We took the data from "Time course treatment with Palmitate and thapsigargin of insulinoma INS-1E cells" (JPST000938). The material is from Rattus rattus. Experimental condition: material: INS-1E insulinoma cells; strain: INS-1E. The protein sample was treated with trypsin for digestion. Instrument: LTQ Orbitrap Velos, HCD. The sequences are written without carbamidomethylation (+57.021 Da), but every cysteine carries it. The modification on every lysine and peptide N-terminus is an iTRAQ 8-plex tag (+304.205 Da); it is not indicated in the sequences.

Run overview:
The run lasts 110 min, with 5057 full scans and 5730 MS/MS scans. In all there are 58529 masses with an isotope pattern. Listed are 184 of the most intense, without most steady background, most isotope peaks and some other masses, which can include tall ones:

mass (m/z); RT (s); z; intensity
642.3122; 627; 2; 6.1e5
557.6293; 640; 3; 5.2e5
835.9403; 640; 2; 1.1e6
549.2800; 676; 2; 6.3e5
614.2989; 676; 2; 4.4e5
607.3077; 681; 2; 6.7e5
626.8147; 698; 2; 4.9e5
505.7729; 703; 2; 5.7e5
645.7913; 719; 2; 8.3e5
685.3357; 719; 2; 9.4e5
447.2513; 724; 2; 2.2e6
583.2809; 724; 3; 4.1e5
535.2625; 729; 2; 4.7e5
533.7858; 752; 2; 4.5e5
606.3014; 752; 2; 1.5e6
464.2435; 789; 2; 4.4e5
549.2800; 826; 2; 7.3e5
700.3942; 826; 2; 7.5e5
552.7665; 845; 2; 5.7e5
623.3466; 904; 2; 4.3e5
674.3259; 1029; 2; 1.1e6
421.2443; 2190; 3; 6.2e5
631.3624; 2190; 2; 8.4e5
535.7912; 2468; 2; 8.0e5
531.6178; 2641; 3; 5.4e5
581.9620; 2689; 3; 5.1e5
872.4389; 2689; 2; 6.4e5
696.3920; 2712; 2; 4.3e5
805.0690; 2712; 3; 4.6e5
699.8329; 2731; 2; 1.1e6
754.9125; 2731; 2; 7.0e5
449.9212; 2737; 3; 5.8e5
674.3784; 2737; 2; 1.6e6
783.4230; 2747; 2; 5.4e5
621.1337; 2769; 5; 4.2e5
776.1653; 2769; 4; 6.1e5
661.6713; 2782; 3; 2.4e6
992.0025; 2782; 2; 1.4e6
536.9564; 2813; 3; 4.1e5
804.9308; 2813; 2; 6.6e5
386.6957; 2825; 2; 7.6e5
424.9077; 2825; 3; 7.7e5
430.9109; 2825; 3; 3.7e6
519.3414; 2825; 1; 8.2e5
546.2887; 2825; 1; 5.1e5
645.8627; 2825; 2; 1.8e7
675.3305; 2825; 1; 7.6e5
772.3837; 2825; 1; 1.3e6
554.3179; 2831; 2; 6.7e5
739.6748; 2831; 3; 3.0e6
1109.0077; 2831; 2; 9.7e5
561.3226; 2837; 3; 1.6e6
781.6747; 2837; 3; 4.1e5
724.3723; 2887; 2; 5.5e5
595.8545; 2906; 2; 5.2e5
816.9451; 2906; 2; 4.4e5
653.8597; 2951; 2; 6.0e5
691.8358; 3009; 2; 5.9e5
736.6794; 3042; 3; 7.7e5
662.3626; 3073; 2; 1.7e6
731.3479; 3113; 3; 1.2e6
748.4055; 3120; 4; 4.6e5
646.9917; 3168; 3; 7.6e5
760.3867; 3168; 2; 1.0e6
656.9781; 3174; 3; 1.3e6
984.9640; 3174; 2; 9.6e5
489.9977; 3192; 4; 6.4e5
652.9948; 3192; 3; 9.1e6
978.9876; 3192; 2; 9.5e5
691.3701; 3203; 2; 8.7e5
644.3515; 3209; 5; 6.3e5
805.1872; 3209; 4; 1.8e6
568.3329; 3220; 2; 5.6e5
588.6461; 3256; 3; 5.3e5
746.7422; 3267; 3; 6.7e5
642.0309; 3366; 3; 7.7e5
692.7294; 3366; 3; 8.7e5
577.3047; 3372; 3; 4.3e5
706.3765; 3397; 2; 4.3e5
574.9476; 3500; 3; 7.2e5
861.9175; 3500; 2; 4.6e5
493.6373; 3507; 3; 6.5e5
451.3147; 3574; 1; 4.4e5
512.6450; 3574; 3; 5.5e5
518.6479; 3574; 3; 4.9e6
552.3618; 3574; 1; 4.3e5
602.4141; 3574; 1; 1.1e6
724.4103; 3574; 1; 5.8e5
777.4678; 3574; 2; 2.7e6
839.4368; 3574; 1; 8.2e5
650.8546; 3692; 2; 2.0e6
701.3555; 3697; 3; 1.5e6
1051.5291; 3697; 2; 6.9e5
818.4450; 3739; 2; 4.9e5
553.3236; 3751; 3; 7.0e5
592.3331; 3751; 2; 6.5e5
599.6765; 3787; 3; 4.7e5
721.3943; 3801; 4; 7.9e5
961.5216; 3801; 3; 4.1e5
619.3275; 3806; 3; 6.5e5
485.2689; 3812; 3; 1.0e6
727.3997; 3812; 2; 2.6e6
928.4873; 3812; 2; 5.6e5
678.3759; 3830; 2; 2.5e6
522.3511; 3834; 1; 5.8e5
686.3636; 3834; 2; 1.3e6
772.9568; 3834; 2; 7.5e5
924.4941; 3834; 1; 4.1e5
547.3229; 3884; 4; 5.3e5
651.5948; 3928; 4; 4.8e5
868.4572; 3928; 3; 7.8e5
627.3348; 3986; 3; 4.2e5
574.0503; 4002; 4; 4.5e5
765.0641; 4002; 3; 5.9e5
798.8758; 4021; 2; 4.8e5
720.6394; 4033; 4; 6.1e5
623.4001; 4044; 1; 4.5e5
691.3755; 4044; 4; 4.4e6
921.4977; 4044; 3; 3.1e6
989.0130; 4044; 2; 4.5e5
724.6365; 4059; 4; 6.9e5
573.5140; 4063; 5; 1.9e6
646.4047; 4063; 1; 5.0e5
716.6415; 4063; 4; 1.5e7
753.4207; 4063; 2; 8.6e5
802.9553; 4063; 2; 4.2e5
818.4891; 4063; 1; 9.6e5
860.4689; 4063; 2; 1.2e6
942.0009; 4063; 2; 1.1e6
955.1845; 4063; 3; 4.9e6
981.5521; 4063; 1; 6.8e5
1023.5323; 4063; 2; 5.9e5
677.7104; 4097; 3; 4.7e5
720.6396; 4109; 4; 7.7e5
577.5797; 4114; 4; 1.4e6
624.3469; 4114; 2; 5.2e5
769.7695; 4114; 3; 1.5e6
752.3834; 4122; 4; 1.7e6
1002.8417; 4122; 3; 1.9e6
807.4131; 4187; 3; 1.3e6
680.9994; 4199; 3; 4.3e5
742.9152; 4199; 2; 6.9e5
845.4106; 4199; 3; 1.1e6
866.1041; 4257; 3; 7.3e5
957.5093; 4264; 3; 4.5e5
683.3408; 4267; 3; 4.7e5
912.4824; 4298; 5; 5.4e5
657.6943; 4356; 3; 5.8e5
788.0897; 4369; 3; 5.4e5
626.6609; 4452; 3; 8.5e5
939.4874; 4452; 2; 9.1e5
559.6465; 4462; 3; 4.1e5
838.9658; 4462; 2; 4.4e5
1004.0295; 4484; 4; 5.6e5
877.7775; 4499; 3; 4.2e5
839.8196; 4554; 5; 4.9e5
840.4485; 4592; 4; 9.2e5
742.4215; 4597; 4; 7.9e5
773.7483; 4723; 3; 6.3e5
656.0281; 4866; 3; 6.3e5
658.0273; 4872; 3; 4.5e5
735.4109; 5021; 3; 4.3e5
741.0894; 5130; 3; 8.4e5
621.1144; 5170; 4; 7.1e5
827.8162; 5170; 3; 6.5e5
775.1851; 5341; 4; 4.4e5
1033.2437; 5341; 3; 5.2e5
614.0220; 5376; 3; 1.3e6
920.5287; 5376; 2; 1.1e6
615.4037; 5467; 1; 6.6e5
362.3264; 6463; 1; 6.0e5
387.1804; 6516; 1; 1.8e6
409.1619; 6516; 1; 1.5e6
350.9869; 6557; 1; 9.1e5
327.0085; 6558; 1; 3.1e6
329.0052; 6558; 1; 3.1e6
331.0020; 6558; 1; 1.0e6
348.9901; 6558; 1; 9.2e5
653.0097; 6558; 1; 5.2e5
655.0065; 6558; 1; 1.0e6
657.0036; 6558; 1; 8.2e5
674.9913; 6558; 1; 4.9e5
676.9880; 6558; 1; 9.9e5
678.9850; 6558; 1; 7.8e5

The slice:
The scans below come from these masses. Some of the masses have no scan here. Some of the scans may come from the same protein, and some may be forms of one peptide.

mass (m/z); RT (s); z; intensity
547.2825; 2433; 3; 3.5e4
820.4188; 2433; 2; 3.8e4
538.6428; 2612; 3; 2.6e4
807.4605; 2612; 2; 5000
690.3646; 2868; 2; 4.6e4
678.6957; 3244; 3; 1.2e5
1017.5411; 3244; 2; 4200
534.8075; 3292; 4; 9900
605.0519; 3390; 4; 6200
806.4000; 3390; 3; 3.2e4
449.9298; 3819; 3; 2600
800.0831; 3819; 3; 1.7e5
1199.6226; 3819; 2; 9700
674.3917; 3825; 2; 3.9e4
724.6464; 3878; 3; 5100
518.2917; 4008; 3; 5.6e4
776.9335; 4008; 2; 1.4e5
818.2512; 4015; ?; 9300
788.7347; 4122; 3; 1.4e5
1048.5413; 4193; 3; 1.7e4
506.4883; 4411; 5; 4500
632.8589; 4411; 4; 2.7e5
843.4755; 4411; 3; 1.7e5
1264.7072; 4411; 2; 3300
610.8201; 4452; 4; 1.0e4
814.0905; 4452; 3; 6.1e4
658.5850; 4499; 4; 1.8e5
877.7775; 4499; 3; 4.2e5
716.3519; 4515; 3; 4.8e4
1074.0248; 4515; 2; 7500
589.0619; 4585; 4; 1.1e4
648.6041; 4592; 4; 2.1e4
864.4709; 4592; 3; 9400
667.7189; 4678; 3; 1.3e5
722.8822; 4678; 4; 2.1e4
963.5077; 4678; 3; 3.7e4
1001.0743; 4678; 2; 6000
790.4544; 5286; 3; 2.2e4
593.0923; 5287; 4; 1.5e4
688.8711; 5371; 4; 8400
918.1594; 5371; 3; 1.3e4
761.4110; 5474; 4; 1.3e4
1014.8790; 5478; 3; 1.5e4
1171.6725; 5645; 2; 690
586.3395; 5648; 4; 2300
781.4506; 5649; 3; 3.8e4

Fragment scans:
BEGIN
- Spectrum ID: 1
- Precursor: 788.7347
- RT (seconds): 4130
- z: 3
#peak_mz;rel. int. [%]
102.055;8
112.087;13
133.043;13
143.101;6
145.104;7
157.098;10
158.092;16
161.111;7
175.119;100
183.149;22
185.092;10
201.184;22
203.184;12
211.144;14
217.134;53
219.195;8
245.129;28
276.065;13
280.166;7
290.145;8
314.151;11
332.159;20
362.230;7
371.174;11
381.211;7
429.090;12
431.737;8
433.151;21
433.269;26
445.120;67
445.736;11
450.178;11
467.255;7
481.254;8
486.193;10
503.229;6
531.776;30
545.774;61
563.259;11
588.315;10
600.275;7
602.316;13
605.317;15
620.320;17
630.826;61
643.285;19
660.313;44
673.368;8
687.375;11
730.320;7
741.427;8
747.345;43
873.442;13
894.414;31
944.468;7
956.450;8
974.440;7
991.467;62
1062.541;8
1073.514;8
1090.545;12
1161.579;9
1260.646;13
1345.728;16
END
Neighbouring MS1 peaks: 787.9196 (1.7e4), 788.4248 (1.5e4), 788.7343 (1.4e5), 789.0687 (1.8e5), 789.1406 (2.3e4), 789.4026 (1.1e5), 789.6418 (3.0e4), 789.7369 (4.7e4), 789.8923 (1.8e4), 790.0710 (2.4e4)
Plausible peptides:
* QGDREAELGLPFSPLCDR (almost certain, 99%)
Ion assignments: 175.119 = y1; 290.145 = y2; 450.178 = y3; 563.259 = y4; 660.313 = y5; 747.345 = y6; 894.414 = y7; 991.467 = y8; 1161.579 = y10; 433.269 = b1; 605.317 = b3; 381.211 = b4++; 445.736 = b5++; 481.254 = b6++; 1090.545 = b7; 545.774 = b7++; 602.316 = b8++; 1260.646 = b9; 630.826 = b9++; 687.375 = b10++; 158.092 = y1-NH3; 433.151 = y3-NH3; 643.285 = y5-NH3; 730.320 = y6-NH3; 974.440 = y8-NH3; 873.442 = b5-NH3; 944.468 = b6-NH3; 1073.514 = b7-NH3; 1062.541 = a7; 157.098 = internal SP-CO; 183.149 = internal LP-CO; 185.092 = internal SP; 211.144 = internal LP; 217.134 = internal PF-CO; 245.129 = internal PF; 276.065 = internal CD; 314.151 = internal PFS-H2O; 332.159 = internal PFS; 371.174 = internal PLC; 102.055 = imm. E; 112.087 = imm. R-NH3; 133.043 = imm. C(cam)

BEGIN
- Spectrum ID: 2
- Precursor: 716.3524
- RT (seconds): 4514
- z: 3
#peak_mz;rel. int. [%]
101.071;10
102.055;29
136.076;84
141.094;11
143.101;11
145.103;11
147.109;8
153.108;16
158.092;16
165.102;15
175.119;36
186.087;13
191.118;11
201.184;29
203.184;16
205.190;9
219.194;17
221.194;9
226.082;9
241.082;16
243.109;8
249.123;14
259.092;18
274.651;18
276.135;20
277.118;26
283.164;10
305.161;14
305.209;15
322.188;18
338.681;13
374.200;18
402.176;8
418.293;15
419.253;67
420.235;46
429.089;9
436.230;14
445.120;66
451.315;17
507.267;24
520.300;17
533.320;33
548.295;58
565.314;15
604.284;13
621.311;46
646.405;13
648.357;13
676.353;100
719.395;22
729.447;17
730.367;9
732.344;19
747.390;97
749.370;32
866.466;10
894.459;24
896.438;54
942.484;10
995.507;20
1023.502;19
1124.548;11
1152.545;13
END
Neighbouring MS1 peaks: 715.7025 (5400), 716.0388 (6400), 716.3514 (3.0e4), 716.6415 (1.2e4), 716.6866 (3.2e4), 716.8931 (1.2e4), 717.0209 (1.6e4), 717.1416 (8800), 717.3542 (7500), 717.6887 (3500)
Plausible peptides:
* NEQAFEEVFQNANFR (almost certain, 99%)
Ion assignments: 175.119 = y1; 322.188 = y2; 436.230 = y3; 507.267 = y4; 621.311 = y5; 749.370 = y6; 896.438 = y7; 995.507 = y8; 1124.548 = y9; 419.253 = b1; 548.295 = b2; 676.353 = b3; 747.390 = b4; 894.459 = b5; 1023.502 = b6; 1152.545 = b7; 158.092 = y1-NH3; 305.161 = y2-NH3; 604.284 = y5-NH3; 732.344 = y6-NH3; 730.367 = b4-NH3; 520.300 = a2; 648.357 = a3; 719.395 = a4; 866.466 = a5; 186.087 = internal NA; 241.082 = internal EE-H2O; 243.109 = internal QN; 249.123 = internal FE-CO; 259.092 = internal EE; 276.135 = internal FQ; 277.118 = internal FE; 101.071 = imm. Q; 102.055 = imm. E; 305.209 = tag ion

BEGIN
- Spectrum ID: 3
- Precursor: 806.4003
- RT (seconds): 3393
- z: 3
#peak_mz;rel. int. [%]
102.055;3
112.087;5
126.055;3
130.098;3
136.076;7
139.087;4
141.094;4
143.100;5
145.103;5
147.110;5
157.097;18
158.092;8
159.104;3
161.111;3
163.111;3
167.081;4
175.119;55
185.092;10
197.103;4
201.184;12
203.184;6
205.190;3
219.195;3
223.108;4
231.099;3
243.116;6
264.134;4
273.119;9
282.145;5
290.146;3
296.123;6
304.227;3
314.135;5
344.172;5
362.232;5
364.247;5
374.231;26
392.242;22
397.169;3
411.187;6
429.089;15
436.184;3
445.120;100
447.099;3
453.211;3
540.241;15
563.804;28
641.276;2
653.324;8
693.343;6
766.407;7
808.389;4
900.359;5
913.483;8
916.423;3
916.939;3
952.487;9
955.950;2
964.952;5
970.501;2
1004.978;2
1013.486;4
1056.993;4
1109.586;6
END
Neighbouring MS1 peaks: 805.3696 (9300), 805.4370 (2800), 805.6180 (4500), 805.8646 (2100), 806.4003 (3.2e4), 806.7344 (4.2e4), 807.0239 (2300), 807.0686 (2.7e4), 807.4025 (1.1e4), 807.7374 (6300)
Plausible peptides:
* SPPSETEGSDGRFLISYDR (almost certain, 99%)
Ion assignments: 175.119 = y1; 290.146 = y2; 453.211 = y3; 540.241 = y4; 653.324 = y5; 766.407 = y6; 913.483 = y7; 563.804 = y9++; 693.343 = y12++; 808.389 = y14++; 916.423 = y16++; 964.952 = y17++; 1013.486 = y18++; 392.242 = b1; 158.092 = y1-NH3; 273.119 = y2-NH3; 436.184 = y3-NH3; 955.950 = y17-H2O++; 364.247 = a1; 264.134 = internal PPS-H2O; 282.145 = internal PPS; 296.123 = internal PSE-H2O; 314.135 = internal PSE; 411.187 = internal PPSE; 641.276 = internal PPSETE; 102.055 = imm. E; 112.087 = imm. R-NH3; 136.076 = imm. Y; 916.939 = y16++ isotope

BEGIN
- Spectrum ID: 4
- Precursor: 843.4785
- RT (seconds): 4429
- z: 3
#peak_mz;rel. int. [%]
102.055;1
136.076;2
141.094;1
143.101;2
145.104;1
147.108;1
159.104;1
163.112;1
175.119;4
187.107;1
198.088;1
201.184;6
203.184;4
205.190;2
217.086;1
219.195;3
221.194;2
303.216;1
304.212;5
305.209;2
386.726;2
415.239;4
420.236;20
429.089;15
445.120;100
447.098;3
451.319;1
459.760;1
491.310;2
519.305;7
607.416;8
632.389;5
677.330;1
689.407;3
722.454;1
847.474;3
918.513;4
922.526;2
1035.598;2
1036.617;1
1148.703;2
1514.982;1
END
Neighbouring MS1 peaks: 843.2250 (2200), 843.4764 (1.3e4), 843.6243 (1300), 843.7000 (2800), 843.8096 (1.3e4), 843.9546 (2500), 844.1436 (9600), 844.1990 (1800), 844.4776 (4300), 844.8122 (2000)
Plausible peptides:
* DVLGTGAFSEVILAEDKR (almost certain, 99%)
Ion assignments: 175.119 = y1; 607.416 = y2; 304.212 = y2++; 722.454 = y3; 922.526 = y5; 1035.598 = y6; 1148.703 = y7; 420.236 = b1; 519.305 = b2; 632.389 = b3; 689.407 = b4; 847.474 = b6; 918.513 = b7; 491.310 = a2; 102.055 = imm. E; 305.209 = tag ion; 1036.617 = y6 isotope

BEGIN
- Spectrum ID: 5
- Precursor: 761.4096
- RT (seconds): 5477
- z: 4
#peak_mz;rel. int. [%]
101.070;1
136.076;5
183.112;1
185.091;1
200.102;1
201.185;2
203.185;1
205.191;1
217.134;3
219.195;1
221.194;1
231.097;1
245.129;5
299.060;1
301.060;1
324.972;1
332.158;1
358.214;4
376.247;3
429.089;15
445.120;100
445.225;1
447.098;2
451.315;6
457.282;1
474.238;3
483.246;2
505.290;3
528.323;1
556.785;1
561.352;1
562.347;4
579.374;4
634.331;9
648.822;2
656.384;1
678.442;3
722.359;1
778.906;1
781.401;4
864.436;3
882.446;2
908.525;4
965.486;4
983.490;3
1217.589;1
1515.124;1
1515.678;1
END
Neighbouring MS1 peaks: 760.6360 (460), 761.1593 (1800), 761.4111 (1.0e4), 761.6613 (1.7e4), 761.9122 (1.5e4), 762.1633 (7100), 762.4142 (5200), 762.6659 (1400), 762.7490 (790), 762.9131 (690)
Plausible peptides:
* AEEFTTFSPFLVAQYVTEVQK (almost certain, 99%)
Ion assignments: 451.315 = y1; 579.374 = y2; 678.442 = y3; 908.525 = y5; 376.247 = b1; 505.290 = b2; 634.331 = b3; 781.401 = b4; 882.446 = b5; 983.490 = b6; 1217.589 = b8; 562.347 = y2-NH3; 864.436 = b5-H2O; 965.486 = b6-H2O; 332.158 = internal FSP; 358.214 = internal PFL; 457.282 = internal PFLV; 528.323 = internal PFLVA; 101.070 = imm. Q; 136.076 = imm. Y

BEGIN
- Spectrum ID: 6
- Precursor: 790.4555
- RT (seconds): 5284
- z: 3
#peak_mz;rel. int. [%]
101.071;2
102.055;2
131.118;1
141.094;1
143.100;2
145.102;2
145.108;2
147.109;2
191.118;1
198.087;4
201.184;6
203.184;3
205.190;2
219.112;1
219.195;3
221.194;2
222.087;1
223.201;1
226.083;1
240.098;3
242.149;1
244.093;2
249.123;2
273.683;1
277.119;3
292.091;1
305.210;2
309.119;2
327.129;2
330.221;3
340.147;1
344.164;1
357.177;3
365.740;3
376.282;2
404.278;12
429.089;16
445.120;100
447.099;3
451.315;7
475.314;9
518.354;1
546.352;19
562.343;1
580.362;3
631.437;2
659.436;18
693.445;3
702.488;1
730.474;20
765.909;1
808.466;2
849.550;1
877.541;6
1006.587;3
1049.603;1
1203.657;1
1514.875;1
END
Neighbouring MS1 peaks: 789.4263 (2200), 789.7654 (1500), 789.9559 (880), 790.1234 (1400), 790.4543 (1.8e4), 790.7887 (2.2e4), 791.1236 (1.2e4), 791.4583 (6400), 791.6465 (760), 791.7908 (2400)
Plausible peptides:
* VAALAFEQSVLQDLEK (almost certain, 99%)
Ion assignments: 451.315 = y1; 580.362 = y2; 693.445 = y3; 808.466 = y4; 1049.603 = y6; 404.278 = b1; 475.314 = b2; 546.352 = b3; 659.436 = b4; 730.474 = b5; 877.541 = b6; 1006.587 = b7; 562.343 = y2-H2O; 1203.657 = b9-H2O; 376.282 = a1; 518.354 = a3; 631.437 = a4; 702.488 = a5; 849.550 = a6; 357.177 = internal LQD; 101.071 = imm. Q; 102.055 = imm. E; 305.210 = tag ion

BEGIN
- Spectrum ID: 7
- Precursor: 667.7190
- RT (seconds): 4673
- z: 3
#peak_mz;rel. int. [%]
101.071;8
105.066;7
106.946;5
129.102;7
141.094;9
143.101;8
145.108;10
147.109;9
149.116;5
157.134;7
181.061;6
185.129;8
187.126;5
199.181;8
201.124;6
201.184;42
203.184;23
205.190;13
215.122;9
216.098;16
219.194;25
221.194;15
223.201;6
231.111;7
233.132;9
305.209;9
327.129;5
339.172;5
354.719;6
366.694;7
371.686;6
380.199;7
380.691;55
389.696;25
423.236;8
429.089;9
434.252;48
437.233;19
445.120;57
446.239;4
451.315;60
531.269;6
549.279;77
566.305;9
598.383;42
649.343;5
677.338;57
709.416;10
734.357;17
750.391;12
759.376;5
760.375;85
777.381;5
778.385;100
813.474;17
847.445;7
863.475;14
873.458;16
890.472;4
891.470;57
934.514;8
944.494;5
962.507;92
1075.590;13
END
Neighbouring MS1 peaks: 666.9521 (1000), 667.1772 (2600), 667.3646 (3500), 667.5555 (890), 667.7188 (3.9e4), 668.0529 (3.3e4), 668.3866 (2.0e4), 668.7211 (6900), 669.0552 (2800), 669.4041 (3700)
Plausible peptides:
* EDQTLALLSQFK (almost certain, 99%)
Ion assignments: 451.315 = y1; 598.383 = y2; 813.474 = y4; 434.252 = b1; 549.279 = b2; 677.338 = b3; 778.385 = b4; 891.470 = b5; 962.507 = b6; 1075.590 = b7; 709.416 = y3-NH3; 531.269 = b2-H2O; 760.375 = b4-H2O; 873.458 = b5-H2O; 944.494 = b6-H2O; 649.343 = a3; 750.391 = a4; 863.475 = a5; 934.514 = a6; 157.134 = internal LA-CO; 185.129 = internal LA; 201.124 = internal LS; 216.098 = internal SQ; 101.071 = imm. Q; 305.209 = tag ion

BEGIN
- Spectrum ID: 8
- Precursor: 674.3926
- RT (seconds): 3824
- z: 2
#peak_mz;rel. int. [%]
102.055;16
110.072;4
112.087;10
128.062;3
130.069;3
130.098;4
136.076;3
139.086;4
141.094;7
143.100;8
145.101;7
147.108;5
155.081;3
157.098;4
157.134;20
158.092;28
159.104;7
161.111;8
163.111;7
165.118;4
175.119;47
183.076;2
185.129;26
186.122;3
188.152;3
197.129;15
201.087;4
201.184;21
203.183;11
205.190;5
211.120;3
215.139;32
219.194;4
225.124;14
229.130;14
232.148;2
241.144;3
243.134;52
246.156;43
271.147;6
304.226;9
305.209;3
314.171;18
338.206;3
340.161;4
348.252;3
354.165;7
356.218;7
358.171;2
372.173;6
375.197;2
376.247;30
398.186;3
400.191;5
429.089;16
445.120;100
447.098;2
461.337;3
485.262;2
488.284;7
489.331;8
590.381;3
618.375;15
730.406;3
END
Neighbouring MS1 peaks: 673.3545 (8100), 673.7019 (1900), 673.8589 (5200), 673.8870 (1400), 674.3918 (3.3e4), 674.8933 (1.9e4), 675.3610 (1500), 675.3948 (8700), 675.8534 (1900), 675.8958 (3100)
Plausible peptides:
* ALELELEAR (almost certain, 99%)
Ion assignments: 175.119 = y1; 246.156 = y2; 375.197 = y3; 488.284 = y4; 730.406 = y6; 376.247 = b1; 489.331 = b2; 618.375 = b3; 158.092 = y1-NH3; 229.130 = y2-NH3; 358.171 = y3-NH3; 348.252 = a1; 461.337 = a2; 590.381 = a3; 314.171 = internal LEA; 338.206 = internal LEL-H2O; 354.165 = internal ELE-H2O; 356.218 = internal LEL; 372.173 = internal ELE; 485.262 = internal LELE; 102.055 = imm. E; 112.087 = imm. R-NH3; 305.209 = tag ion

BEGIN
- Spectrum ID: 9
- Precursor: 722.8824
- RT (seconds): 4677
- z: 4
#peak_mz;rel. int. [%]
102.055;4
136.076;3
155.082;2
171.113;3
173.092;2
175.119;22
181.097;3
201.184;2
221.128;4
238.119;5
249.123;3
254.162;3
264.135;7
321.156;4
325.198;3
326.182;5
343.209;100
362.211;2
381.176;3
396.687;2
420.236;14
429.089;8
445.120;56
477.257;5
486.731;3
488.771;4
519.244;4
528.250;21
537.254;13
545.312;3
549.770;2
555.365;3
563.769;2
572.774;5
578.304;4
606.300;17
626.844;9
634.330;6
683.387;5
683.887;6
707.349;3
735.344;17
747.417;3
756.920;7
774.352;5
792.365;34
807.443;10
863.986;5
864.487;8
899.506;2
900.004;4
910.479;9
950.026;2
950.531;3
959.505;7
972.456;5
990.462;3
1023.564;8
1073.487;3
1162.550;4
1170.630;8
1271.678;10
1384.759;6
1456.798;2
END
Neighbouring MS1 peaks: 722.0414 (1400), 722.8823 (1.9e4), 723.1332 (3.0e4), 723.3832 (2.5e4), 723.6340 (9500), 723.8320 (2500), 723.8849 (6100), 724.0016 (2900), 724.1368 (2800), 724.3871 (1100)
Plausible peptides:
* DGEEGPTTALTFLYLPRPPADPAR (almost certain, 99%)
Ion assignments: 175.119 = y1; 343.209 = y3; 488.771 = y9++; 326.182 = y9+++; 545.312 = y10++; 626.844 = y11++; 683.387 = y12++; 756.920 = y13++; 807.443 = y14++; 863.986 = y15++; 899.506 = y16++; 950.026 = y17++; 420.236 = b1; 477.257 = b2; 606.300 = b3; 735.344 = b4; 792.365 = b5; 990.462 = b7; 1162.550 = b9; 325.198 = y3-H2O; 959.505 = y9-NH3; 774.352 = b5-H2O; 972.456 = b7-H2O; 578.304 = a3; 707.349 = a4; 155.082 = internal GP; 173.092 = internal TA; 221.128 = internal TF-CO; 249.123 = internal TF; 254.162 = internal PR; 362.211 = internal LTF; 381.176 = internal PPAD; 634.330 = internal PRPPAD; 102.055 = imm. E; 136.076 = imm. Y; 683.887 = y12++ isotope; 864.487 = y15++ isotope; 900.004 = y16++ isotope; 950.531 = y17++ isotope

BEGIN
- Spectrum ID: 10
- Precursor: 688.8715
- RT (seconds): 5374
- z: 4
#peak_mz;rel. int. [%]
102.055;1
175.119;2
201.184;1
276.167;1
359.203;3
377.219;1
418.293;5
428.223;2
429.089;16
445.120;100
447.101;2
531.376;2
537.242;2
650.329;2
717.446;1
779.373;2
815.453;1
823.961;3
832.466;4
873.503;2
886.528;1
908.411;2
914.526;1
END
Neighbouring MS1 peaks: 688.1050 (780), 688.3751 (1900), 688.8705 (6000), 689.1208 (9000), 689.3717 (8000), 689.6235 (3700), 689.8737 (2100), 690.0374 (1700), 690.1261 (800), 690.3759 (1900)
Plausible peptides:
* LLADDPFFRVPAVVEELCTTR (almost certain, 99%)
Ion assignments: 175.119 = y1; 276.167 = y2; 377.219 = y3; 537.242 = y4; 650.329 = y5; 779.373 = y6; 908.411 = y7; 418.293 = b1; 531.376 = b2; 717.446 = b4; 832.466 = b5; 823.961 = b12++; 873.503 = b13++; 359.203 = y3-H2O; 815.453 = b12-NH3++; 914.526 = b14-NH3++; 102.055 = imm. E

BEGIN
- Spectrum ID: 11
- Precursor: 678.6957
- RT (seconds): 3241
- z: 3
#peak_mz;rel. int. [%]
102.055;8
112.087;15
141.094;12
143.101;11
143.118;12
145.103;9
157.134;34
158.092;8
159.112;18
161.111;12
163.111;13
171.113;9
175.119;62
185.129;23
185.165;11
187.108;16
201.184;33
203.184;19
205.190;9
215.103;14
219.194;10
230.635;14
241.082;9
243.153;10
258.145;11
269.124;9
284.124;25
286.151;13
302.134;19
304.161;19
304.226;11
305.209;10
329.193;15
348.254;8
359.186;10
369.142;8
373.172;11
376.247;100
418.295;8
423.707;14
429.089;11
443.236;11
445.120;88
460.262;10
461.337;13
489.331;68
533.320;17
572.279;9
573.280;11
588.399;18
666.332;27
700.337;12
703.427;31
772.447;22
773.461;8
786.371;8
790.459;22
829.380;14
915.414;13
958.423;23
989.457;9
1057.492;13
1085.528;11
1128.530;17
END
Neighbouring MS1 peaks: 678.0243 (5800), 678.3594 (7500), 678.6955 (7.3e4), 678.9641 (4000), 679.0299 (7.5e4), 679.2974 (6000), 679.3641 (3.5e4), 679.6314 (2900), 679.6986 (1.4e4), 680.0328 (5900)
Plausible peptides:
* AIVDSVAVEEQERER (almost certain, 99%)
Ion assignments: 175.119 = y1; 304.161 = y2; 460.262 = y3; 230.635 = y3++; 359.186 = y5++; 423.707 = y6++; 573.280 = y9++; 666.332 = y11++; 376.247 = b1; 489.331 = b2; 588.399 = b3; 703.427 = b4; 790.459 = b5; 158.092 = y1-NH3; 286.151 = y2-H2O; 443.236 = y3-NH3; 572.279 = y4-NH3; 700.337 = y5-NH3; 829.380 = y6-NH3; 958.423 = y7-NH3; 1057.492 = y8-NH3; 1128.530 = y9-NH3; 772.447 = b5-H2O; 348.254 = a1; 461.337 = a2; 143.118 = internal VA-CO; 159.112 = internal SV-CO; 171.113 = internal VA; 187.108 = internal SV; 215.103 = internal VD; 258.145 = internal SVA; 284.124 = internal VDS-H2O; 302.134 = internal VDS; 373.172 = internal DSVA; 102.055 = imm. E; 112.087 = imm. R-NH3; 305.209 = tag ion; 773.461 = b5-H2O isotope

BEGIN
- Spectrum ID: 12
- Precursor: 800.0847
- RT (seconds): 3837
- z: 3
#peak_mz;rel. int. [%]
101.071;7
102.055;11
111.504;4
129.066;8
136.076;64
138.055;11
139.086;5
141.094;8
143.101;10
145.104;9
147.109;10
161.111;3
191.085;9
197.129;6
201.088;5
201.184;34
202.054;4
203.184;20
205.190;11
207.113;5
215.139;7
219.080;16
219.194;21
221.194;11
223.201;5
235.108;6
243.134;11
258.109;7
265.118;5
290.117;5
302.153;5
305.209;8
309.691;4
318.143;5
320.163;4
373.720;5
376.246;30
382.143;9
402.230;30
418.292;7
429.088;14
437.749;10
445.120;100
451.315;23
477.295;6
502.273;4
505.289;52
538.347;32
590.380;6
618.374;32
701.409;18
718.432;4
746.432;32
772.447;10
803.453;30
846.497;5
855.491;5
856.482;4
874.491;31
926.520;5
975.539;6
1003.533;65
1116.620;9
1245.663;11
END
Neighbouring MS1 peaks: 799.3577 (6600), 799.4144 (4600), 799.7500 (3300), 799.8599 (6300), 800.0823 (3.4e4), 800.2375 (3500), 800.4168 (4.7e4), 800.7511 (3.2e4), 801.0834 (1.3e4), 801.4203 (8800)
Plausible peptides:
* AELQGAEIEYAM[+15.9949]AYSK (almost certain, 99%)
Ion assignments: 451.315 = y1; 538.347 = y2; 701.409 = y3; 772.447 = y4; 376.246 = b1; 505.289 = b2; 618.374 = b3; 746.432 = b4; 803.453 = b5; 874.491 = b6; 1003.533 = b7; 1116.620 = b8; 1245.663 = b9; 855.491 = y5-CH4SO; 926.520 = y6-CH4SO; 856.482 = b6-H2O; 477.295 = a2; 590.380 = a3; 718.432 = a4; 846.497 = a6; 975.539 = a7; 129.066 = internal GA; 191.085 = internal AM[+15.9949]-CO; 201.088 = internal AE; 207.113 = internal YA-CO; 215.139 = internal EL-CO; 219.080 = internal AM[+15.9949]; 235.108 = internal YA; 243.134 = internal EL; 258.109 = internal GAE; 290.117 = internal AM[+15.9949]A; 382.143 = internal YAM[+15.9949]; 101.071 = imm. Q; 102.055 = imm. E; 136.076 = imm. Y; 305.209 = tag ion

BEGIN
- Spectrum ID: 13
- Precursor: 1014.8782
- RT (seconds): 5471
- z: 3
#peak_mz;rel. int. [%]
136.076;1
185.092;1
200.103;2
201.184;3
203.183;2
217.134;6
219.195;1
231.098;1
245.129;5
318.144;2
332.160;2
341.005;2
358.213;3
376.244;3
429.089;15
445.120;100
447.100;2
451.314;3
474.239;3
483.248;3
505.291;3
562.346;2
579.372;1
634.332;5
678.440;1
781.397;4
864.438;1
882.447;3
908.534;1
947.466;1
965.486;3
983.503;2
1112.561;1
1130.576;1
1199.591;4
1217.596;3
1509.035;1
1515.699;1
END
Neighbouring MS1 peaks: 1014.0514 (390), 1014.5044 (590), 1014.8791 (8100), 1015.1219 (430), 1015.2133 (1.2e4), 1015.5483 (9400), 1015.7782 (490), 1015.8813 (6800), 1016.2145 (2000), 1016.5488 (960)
Same neutral mass as scan 5, at another charge and at about the same time. Shared peaks include scan 5's b4, b5, b6, b8, y1, y2, y3 and y5.
Plausible peptides:
* AEEFTTFSPFLVAQYVTEVQK (almost certain, 99%)
Ion assignments: 451.314 = y1; 579.372 = y2; 678.440 = y3; 908.534 = y5; 376.244 = b1; 505.291 = b2; 634.332 = b3; 781.397 = b4; 882.447 = b5; 983.503 = b6; 1130.576 = b7; 1217.596 = b8; 562.346 = y2-NH3; 864.438 = b5-H2O; 965.486 = b6-H2O; 1112.561 = b7-H2O; 1199.591 = b8-H2O; 332.160 = internal FSP; 358.213 = internal PFL; 136.076 = imm. Y

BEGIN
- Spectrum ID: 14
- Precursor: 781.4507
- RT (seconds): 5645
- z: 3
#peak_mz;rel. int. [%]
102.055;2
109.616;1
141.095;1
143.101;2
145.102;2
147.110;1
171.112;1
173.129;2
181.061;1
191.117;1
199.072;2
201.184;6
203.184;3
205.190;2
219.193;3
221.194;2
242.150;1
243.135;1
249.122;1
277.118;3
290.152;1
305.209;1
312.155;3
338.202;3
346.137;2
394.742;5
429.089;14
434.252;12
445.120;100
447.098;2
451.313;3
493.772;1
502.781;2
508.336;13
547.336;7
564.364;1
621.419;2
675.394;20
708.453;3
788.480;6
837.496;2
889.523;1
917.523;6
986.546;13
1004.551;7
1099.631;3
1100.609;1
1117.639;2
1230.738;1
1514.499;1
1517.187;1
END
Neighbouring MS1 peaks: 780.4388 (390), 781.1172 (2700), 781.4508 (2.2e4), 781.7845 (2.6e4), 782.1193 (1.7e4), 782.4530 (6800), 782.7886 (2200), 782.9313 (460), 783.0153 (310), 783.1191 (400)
Plausible peptides:
* ELQLESLLGAFESLGK (almost certain, 99%)
Ion assignments: 451.313 = y1; 508.336 = y2; 621.419 = y3; 708.453 = y4; 837.496 = y5; 434.252 = b1; 547.336 = b2; 675.394 = b3; 788.480 = b4; 917.523 = b5; 1004.551 = b6; 1117.639 = b7; 1230.738 = b8; 986.546 = b6-H2O; 1099.631 = b7-H2O; 1100.609 = b7-NH3; 889.523 = a5; 242.150 = internal LGA; 102.055 = imm. E; 305.209 = tag ion

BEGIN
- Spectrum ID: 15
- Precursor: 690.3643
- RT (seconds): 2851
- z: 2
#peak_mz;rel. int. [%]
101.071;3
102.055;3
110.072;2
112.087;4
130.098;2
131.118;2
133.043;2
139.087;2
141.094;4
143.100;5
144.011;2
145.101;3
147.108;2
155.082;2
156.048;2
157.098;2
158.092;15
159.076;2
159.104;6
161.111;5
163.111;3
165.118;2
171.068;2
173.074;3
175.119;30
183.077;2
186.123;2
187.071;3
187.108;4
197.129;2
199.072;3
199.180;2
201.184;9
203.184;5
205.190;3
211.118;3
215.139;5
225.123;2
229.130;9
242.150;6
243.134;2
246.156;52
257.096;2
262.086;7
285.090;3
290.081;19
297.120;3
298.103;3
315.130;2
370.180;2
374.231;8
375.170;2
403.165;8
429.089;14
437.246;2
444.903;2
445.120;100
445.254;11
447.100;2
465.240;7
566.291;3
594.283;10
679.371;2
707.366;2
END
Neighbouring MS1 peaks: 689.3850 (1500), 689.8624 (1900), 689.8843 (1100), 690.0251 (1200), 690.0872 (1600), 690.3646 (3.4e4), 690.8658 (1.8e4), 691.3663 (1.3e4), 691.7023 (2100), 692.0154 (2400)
Plausible peptides:
* CEILQADAR (almost certain, 99%)
Ion assignments: 175.119 = y1; 246.156 = y2; 465.240 = b1; 594.283 = b2; 707.366 = b3; 158.092 = y1-NH3; 229.130 = y2-NH3; 437.246 = a1; 566.291 = a2; 679.371 = a3; 315.130 = internal QAD; 101.071 = imm. Q; 102.055 = imm. E; 112.087 = imm. R-NH3; 133.043 = imm. C(cam)

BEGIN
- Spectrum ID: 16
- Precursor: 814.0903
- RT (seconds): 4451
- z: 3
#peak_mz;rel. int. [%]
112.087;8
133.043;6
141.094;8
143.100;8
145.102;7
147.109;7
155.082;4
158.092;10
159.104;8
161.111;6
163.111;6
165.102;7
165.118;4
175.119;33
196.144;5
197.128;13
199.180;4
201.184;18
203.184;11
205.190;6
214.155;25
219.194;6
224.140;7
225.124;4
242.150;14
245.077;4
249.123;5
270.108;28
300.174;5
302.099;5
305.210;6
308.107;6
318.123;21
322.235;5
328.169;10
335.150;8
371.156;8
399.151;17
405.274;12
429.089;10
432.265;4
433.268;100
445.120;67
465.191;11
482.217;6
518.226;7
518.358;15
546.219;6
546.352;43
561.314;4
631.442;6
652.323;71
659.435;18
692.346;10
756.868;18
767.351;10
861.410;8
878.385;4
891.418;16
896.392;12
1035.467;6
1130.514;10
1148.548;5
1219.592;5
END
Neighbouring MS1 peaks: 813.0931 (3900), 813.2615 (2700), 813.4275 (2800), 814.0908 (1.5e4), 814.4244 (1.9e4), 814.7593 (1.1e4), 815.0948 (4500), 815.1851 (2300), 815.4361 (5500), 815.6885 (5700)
Plausible peptides:
* QLIPGDEFALREDGLFCR (almost certain, 99%)
Ion assignments: 175.119 = y1; 335.150 = y2; 482.217 = y3; 652.323 = y5; 767.351 = y6; 896.392 = y7; 692.346 = y11++; 756.868 = y12++; 891.418 = y15++; 433.268 = b1; 546.352 = b2; 659.435 = b3; 158.092 = y1-NH3; 318.123 = y2-NH3; 465.191 = y3-NH3; 878.385 = y7-H2O; 1035.467 = y8-NH3; 1148.548 = y9-NH3; 1219.592 = y10-NH3; 405.274 = a1; 518.358 = a2; 631.442 = a3; 155.082 = internal PG; 245.077 = internal DE; 270.108 = internal PGD; 302.099 = internal GDE; 308.107 = internal FC; 399.151 = internal PGDE; 546.219 = internal PGDEF; 112.087 = imm. R-NH3; 133.043 = imm. C(cam); 305.210 = tag ion

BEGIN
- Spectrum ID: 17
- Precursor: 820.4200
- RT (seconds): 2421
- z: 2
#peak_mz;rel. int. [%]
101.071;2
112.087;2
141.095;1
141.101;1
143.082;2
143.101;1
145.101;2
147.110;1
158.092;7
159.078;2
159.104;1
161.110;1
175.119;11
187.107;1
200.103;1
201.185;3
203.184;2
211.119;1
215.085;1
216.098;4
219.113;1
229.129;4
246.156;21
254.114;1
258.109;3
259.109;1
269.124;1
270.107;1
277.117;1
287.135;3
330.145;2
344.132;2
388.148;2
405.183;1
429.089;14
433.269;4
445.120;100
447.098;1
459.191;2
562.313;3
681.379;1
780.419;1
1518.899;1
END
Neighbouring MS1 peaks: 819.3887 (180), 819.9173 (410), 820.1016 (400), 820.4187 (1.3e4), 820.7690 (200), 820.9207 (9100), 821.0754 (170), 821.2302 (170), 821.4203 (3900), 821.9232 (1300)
Plausible peptides:
* QEFAASQAAADAR (highly likely, 90%)
Ion assignments: 175.119 = y1; 246.156 = y2; 433.269 = b1; 562.313 = b2; 780.419 = b4; 158.092 = y1-NH3; 229.129 = y2-NH3; 258.109 = internal AAD; 269.124 = internal ASQ-H2O; 287.135 = internal ASQ; 101.071 = imm. Q; 112.087 = imm. R-NH3; 259.109 = internal AAD isotope

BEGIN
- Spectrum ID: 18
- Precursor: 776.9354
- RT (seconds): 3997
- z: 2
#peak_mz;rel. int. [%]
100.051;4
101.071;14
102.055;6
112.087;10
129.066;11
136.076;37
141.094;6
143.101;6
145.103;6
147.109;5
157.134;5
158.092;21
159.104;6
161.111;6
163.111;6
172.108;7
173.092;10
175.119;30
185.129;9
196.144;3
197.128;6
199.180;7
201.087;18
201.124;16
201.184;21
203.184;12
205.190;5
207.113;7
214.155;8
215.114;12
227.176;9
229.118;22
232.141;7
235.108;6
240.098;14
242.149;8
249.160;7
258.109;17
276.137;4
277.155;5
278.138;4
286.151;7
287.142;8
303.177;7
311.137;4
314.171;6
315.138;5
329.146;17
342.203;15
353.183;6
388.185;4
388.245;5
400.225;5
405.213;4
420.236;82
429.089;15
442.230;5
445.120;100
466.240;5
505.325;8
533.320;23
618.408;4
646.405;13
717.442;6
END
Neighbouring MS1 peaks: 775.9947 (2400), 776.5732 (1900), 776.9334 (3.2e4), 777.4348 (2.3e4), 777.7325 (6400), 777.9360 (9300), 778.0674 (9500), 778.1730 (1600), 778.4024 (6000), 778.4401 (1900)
Plausible peptides:
* DLLAEQLYAGR (almost certain, 99%)
Ion assignments: 175.119 = y1; 232.141 = y2; 303.177 = y3; 466.240 = y4; 420.236 = b1; 533.320 = b2; 646.405 = b3; 717.442 = b4; 158.092 = y1-NH3; 215.114 = y2-NH3; 286.151 = y3-NH3; 505.325 = a2; 618.408 = a3; 311.137 = internal AEQ-H2O; 314.171 = internal LAE; 329.146 = internal AEQ; 405.213 = internal QLY; 442.230 = internal LAEQ; 101.071 = imm. Q; 102.055 = imm. E; 112.087 = imm. R-NH3; 136.076 = imm. Y

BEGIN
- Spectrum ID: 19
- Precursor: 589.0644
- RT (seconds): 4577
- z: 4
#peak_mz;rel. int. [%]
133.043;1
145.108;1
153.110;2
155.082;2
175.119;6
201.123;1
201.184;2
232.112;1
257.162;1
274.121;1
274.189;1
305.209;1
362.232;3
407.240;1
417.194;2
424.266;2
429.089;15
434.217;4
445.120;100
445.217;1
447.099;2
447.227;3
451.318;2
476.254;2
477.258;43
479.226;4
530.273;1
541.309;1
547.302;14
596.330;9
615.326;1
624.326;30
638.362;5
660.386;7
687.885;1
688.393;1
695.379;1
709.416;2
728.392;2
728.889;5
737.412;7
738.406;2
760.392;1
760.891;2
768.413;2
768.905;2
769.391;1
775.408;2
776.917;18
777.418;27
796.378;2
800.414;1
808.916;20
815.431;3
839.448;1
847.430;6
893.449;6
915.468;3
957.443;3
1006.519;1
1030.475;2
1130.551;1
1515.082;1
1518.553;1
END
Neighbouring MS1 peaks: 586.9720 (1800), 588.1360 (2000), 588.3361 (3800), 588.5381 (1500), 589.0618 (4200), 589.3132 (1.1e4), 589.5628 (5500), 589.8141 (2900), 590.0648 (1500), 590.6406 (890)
Plausible peptides:
* GDFIPGLRVDGM[+15.9949]DILCVR (almost certain, 99%)
Ion assignments: 175.119 = y1; 274.189 = y2; 434.217 = y3; 547.302 = y4; 660.386 = y5; 775.408 = y6; 760.392 = y13++; 808.916 = y14++; 362.232 = b1; 477.258 = b2; 624.326 = b3; 737.412 = b4; 687.885 = b10++; 847.430 = b13++; 257.162 = y2-NH3; 417.194 = y3-NH3; 530.273 = y4-NH3; 915.468 = y8-CH4SO; 728.392 = y13-CH4SO++; 776.917 = y14-CH4SO++; 800.414 = y14-NH3++; 596.330 = a3; 709.416 = a4; 424.266 = internal PGLR; 638.362 = internal PGLRVD; 133.043 = imm. C(cam); 305.209 = tag ion; 688.393 = b10++ isotope; 738.406 = b4 isotope; 760.891 = y13++ isotope; 777.418 = y14-CH4SO++ isotope

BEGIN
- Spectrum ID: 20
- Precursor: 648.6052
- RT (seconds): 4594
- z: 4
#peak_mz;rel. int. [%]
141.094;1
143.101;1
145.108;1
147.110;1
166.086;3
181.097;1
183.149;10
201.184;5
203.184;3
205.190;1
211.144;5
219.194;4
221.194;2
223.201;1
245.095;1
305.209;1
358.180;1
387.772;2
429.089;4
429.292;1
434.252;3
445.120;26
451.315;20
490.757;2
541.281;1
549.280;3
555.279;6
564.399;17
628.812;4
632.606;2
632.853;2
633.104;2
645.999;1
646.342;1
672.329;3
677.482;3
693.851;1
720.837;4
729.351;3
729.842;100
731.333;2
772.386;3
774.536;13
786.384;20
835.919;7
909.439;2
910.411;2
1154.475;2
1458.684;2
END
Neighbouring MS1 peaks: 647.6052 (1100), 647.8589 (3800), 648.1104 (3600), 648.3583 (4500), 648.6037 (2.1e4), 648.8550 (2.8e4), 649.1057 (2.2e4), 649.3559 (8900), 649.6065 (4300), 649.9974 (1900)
Plausible peptides:
* EDRFQEFSDIVM[+15.9949]PLIK (almost certain, 99%)
Ion assignments: 451.315 = y1; 564.399 = y2; 677.482 = y3; 774.536 = y4; 387.772 = y4++; 434.252 = b1; 549.280 = b2; 490.757 = b5++; 555.279 = b6++; 628.812 = b7++; 672.329 = b8++; 1458.684 = b9; 729.842 = b9++; 786.384 = b10++; 835.919 = b11++; 909.439 = b12++; 720.837 = b9-H2O++; 632.606 = prec-CH4SO++++; 183.149 = internal PL-CO; 211.144 = internal PL; 245.095 = internal M[+15.9949]P; 358.180 = internal M[+15.9949]PL; 305.209 = tag ion; 632.853 = prec-CH4SO++++ isotope; 633.104 = prec-CH4SO++++ 2nd isotope

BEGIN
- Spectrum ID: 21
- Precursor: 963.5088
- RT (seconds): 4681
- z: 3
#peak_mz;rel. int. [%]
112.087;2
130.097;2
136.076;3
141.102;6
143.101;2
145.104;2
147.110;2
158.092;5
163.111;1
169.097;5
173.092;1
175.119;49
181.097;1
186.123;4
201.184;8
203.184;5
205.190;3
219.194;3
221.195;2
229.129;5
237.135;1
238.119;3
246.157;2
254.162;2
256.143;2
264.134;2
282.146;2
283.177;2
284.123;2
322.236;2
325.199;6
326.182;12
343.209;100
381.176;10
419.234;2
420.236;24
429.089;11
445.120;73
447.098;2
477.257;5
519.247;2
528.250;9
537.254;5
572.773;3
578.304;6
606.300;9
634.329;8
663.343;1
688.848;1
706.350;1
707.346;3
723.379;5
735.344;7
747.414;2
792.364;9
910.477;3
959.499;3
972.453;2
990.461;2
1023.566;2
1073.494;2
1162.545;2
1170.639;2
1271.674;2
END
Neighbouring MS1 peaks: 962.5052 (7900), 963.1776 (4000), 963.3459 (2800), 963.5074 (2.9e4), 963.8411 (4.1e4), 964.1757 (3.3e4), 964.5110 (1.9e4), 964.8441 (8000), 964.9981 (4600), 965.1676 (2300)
Same neutral mass as scan 9, at another charge and at about the same time. Recurring here: that scan's b2, b3, b4, b5, b7, b9, y1 and y3.
Plausible peptides:
* DGEEGPTTALTFLYLPRPPADPAR (highly likely, 90%)
Ion assignments: 175.119 = y1; 246.157 = y2; 343.209 = y3; 723.379 = y7; 420.236 = b1; 477.257 = b2; 606.300 = b3; 735.344 = b4; 792.364 = b5; 990.461 = b7; 1162.545 = b9; 158.092 = y1-NH3; 229.129 = y2-NH3; 325.199 = y3-H2O; 326.182 = y3-NH3; 706.350 = y7-NH3; 959.499 = y9-NH3; 972.453 = b7-H2O; 1073.494 = b8-H2O; 578.304 = a3; 707.346 = a4; 141.102 = internal PA-CO; 169.097 = internal PA; 173.092 = internal TA; 254.162 = internal PR; 284.123 = internal EGP; 381.176 = internal PPAD; 634.329 = internal PRPPAD; 112.087 = imm. R-NH3; 136.076 = imm. Y

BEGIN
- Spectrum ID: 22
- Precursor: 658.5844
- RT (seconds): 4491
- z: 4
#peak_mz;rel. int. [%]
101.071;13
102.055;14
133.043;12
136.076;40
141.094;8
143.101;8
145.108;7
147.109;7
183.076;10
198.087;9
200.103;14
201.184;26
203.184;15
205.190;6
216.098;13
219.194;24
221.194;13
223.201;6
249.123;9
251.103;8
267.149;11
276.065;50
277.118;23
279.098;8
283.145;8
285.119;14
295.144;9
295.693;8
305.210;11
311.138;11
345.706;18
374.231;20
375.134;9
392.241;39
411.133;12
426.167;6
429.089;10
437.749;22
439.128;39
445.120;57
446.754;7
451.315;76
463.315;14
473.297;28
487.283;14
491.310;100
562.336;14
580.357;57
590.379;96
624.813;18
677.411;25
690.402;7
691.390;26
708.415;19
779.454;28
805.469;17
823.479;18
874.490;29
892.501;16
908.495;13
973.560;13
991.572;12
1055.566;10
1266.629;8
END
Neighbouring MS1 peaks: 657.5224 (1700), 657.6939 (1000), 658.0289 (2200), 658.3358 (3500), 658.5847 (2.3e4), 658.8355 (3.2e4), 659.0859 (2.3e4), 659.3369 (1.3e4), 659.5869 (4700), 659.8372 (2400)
Plausible peptides:
* SVVSQSVCDYFFEAQEK (almost certain, 99%)
Ion assignments: 451.315 = y1; 580.357 = y2; 708.415 = y3; 779.454 = y4; 908.495 = y5; 1055.566 = y6; 392.241 = b1; 491.310 = b2; 590.379 = b3; 677.411 = b4; 805.469 = b5; 892.501 = b6; 991.572 = b7; 1266.629 = b9; 690.402 = y3-H2O; 691.390 = y3-NH3; 345.706 = y3-H2O++; 473.297 = b2-H2O; 874.490 = b6-H2O; 973.560 = b7-H2O; 463.315 = a2; 198.087 = internal SQ-H2O; 200.103 = internal AQ; 216.098 = internal SQ; 249.123 = internal FE-CO; 251.103 = internal DY-CO; 267.149 = internal FF-CO; 276.065 = internal CD; 277.118 = internal FE; 279.098 = internal DY; 283.145 = internal YF-CO; 295.144 = internal FF; 311.138 = internal YF; 375.134 = internal VCD; 426.167 = internal DYF; 439.128 = internal CDY; 101.071 = imm. Q; 102.055 = imm. E; 133.043 = imm. C(cam); 136.076 = imm. Y; 305.210 = tag ion

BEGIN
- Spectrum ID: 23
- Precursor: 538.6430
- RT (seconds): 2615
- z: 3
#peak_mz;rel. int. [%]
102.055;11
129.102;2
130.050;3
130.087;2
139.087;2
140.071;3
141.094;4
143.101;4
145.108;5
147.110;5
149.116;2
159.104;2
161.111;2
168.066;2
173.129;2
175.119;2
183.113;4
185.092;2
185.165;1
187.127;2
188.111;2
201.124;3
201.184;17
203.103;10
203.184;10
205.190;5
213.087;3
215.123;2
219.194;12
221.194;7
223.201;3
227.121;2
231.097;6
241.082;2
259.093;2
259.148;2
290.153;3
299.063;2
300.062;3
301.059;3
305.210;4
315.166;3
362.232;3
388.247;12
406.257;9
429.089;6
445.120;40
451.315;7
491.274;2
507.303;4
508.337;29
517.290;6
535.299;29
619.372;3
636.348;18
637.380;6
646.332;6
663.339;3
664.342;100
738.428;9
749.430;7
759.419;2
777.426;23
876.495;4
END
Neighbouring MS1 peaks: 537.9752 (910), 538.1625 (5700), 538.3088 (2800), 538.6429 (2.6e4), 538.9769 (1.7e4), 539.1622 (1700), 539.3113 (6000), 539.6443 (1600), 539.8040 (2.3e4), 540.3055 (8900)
Plausible peptides:
* TEEIVTEGK (almost certain, 99%)
Ion assignments: 451.315 = y1; 508.337 = y2; 637.380 = y3; 738.428 = y4; 406.257 = b1; 535.299 = b2; 664.342 = b3; 777.426 = b4; 876.495 = b5; 619.372 = y3-H2O; 517.290 = b2-H2O; 646.332 = b3-H2O; 759.419 = b4-H2O; 507.303 = a2; 636.348 = a3; 749.430 = a4; 173.129 = internal VT-CO; 183.113 = internal VT-H2O; 201.124 = internal VT; 203.103 = internal TE-CO; 213.087 = internal TE-H2O; 231.097 = internal TE; 241.082 = internal EE-H2O; 259.093 = internal EE; 102.055 = imm. E; 305.210 = tag ion

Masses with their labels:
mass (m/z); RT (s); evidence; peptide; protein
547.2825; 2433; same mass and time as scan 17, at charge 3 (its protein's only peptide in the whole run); QEFAASQAAADAR; Magmas-ps1 (rests on one peptide)
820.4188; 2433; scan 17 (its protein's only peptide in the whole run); QEFAASQAAADAR; Magmas-ps1 (rests on one peptide)
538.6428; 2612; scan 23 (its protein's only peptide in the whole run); TEEIVTEGK; Nudt19 (rests on one peptide)
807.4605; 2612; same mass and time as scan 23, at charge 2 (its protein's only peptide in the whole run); TEEIVTEGK; Nudt19 (rests on one peptide)
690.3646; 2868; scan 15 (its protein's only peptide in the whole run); CEILQADAR; Keap1 (rests on one peptide)
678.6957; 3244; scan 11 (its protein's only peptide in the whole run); AIVDSVAVEEQERER; Efr3b (rests on one peptide)
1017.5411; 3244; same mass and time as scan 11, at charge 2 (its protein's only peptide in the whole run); AIVDSVAVEEQERER; Efr3b (rests on one peptide)
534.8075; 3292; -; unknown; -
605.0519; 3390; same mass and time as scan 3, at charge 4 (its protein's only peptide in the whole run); SPPSETEGSDGRFLISYDR; Pip4k2c (rests on one peptide)
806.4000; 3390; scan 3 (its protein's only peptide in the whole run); SPPSETEGSDGRFLISYDR; Pip4k2c (rests on one peptide)
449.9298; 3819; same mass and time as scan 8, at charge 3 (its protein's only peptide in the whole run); ALELELEAR; Ccdc92b (rests on one peptide)
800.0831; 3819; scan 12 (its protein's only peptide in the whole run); AELQGAEIEYAM[+15.9949]AYSK; Mydgf (rests on one peptide)
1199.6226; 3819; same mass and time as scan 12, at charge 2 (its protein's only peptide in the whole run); AELQGAEIEYAM[+15.9949]AYSK; Mydgf (rests on one peptide)
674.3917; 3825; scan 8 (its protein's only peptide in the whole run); ALELELEAR; Ccdc92b (rests on one peptide)
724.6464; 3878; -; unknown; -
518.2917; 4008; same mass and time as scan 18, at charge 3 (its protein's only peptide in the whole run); DLLAEQLYAGR; Them6 (rests on one peptide)
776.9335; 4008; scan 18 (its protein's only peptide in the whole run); DLLAEQLYAGR; Them6 (rests on one peptide)
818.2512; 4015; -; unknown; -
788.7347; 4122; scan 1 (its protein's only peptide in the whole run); QGDREAELGLPFSPLCDR; Pde1c (rests on one peptide)
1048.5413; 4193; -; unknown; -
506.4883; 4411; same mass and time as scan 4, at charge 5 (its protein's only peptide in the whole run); DVLGTGAFSEVILAEDKR; Camk1 (rests on one peptide)
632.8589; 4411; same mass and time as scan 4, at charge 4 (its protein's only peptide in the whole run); DVLGTGAFSEVILAEDKR; Camk1 (rests on one peptide)
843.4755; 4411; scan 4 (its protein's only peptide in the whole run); DVLGTGAFSEVILAEDKR; Camk1 (rests on one peptide)
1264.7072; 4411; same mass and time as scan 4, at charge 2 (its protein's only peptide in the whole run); DVLGTGAFSEVILAEDKR; Camk1 (rests on one peptide)
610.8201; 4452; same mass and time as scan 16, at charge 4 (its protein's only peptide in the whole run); QLIPGDEFALREDGLFCR; Isl1 (rests on one peptide)
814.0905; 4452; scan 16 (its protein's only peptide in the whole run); QLIPGDEFALREDGLFCR; Isl1 (rests on one peptide)
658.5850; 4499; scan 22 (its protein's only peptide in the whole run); SVVSQSVCDYFFEAQEK; Ap3m1 (rests on one peptide)
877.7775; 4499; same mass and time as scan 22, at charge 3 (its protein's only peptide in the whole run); SVVSQSVCDYFFEAQEK; Ap3m1 (rests on one peptide)
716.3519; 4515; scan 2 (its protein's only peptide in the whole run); NEQAFEEVFQNANFR; Rpa1 (rests on one peptide)
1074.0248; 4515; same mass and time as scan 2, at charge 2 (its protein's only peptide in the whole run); NEQAFEEVFQNANFR; Rpa1 (rests on one peptide)
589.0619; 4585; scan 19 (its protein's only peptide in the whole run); GDFIPGLRVDGM[+15.9949]DILCVR; Pdha1 (rests on one peptide)
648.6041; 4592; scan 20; EDRFQEFSDIVM[+15.9949]PLIK; Ecpas
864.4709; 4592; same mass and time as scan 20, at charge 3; EDRFQEFSDIVM[+15.9949]PLIK; Ecpas
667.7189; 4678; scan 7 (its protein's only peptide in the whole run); EDQTLALLSQFK; Cwc27 (rests on one peptide)
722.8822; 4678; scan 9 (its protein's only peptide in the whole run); DGEEGPTTALTFLYLPRPPADPAR; Slc12a9 (rests on one peptide)
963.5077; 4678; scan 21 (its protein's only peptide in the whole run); DGEEGPTTALTFLYLPRPPADPAR; Slc12a9 (rests on one peptide)
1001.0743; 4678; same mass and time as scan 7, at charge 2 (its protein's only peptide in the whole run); EDQTLALLSQFK; Cwc27 (rests on one peptide)
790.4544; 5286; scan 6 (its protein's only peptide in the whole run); VAALAFEQSVLQDLEK; Rab36 (rests on one peptide)
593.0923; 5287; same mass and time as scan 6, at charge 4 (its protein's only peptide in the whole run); VAALAFEQSVLQDLEK; Rab36 (rests on one peptide)
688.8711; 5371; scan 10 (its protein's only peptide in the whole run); LLADDPFFRVPAVVEELCTTR; Coq8b (rests on one peptide)
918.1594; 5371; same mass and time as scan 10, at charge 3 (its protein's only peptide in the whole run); LLADDPFFRVPAVVEELCTTR; Coq8b (rests on one peptide)
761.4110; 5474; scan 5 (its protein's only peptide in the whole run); AEEFTTFSPFLVAQYVTEVQK; Urb2 (rests on one peptide)
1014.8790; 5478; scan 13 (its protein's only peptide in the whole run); AEEFTTFSPFLVAQYVTEVQK; Urb2 (rests on one peptide)
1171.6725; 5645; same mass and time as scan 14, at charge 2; ELQLESLLGAFESLGK; Ecpas
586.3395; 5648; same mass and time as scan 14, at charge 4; ELQLESLLGAFESLGK; Ecpas
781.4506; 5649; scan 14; ELQLESLLGAFESLGK; Ecpas

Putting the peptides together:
- Scans 14 and 20: 2 peptides of Ecm29 proteasome adaptor and scaffold (Ecpas, A0A8I6A123, Rattus norvegicus). These scans cover residues 1687-1702 and 1725-1740 of its 1884 residues.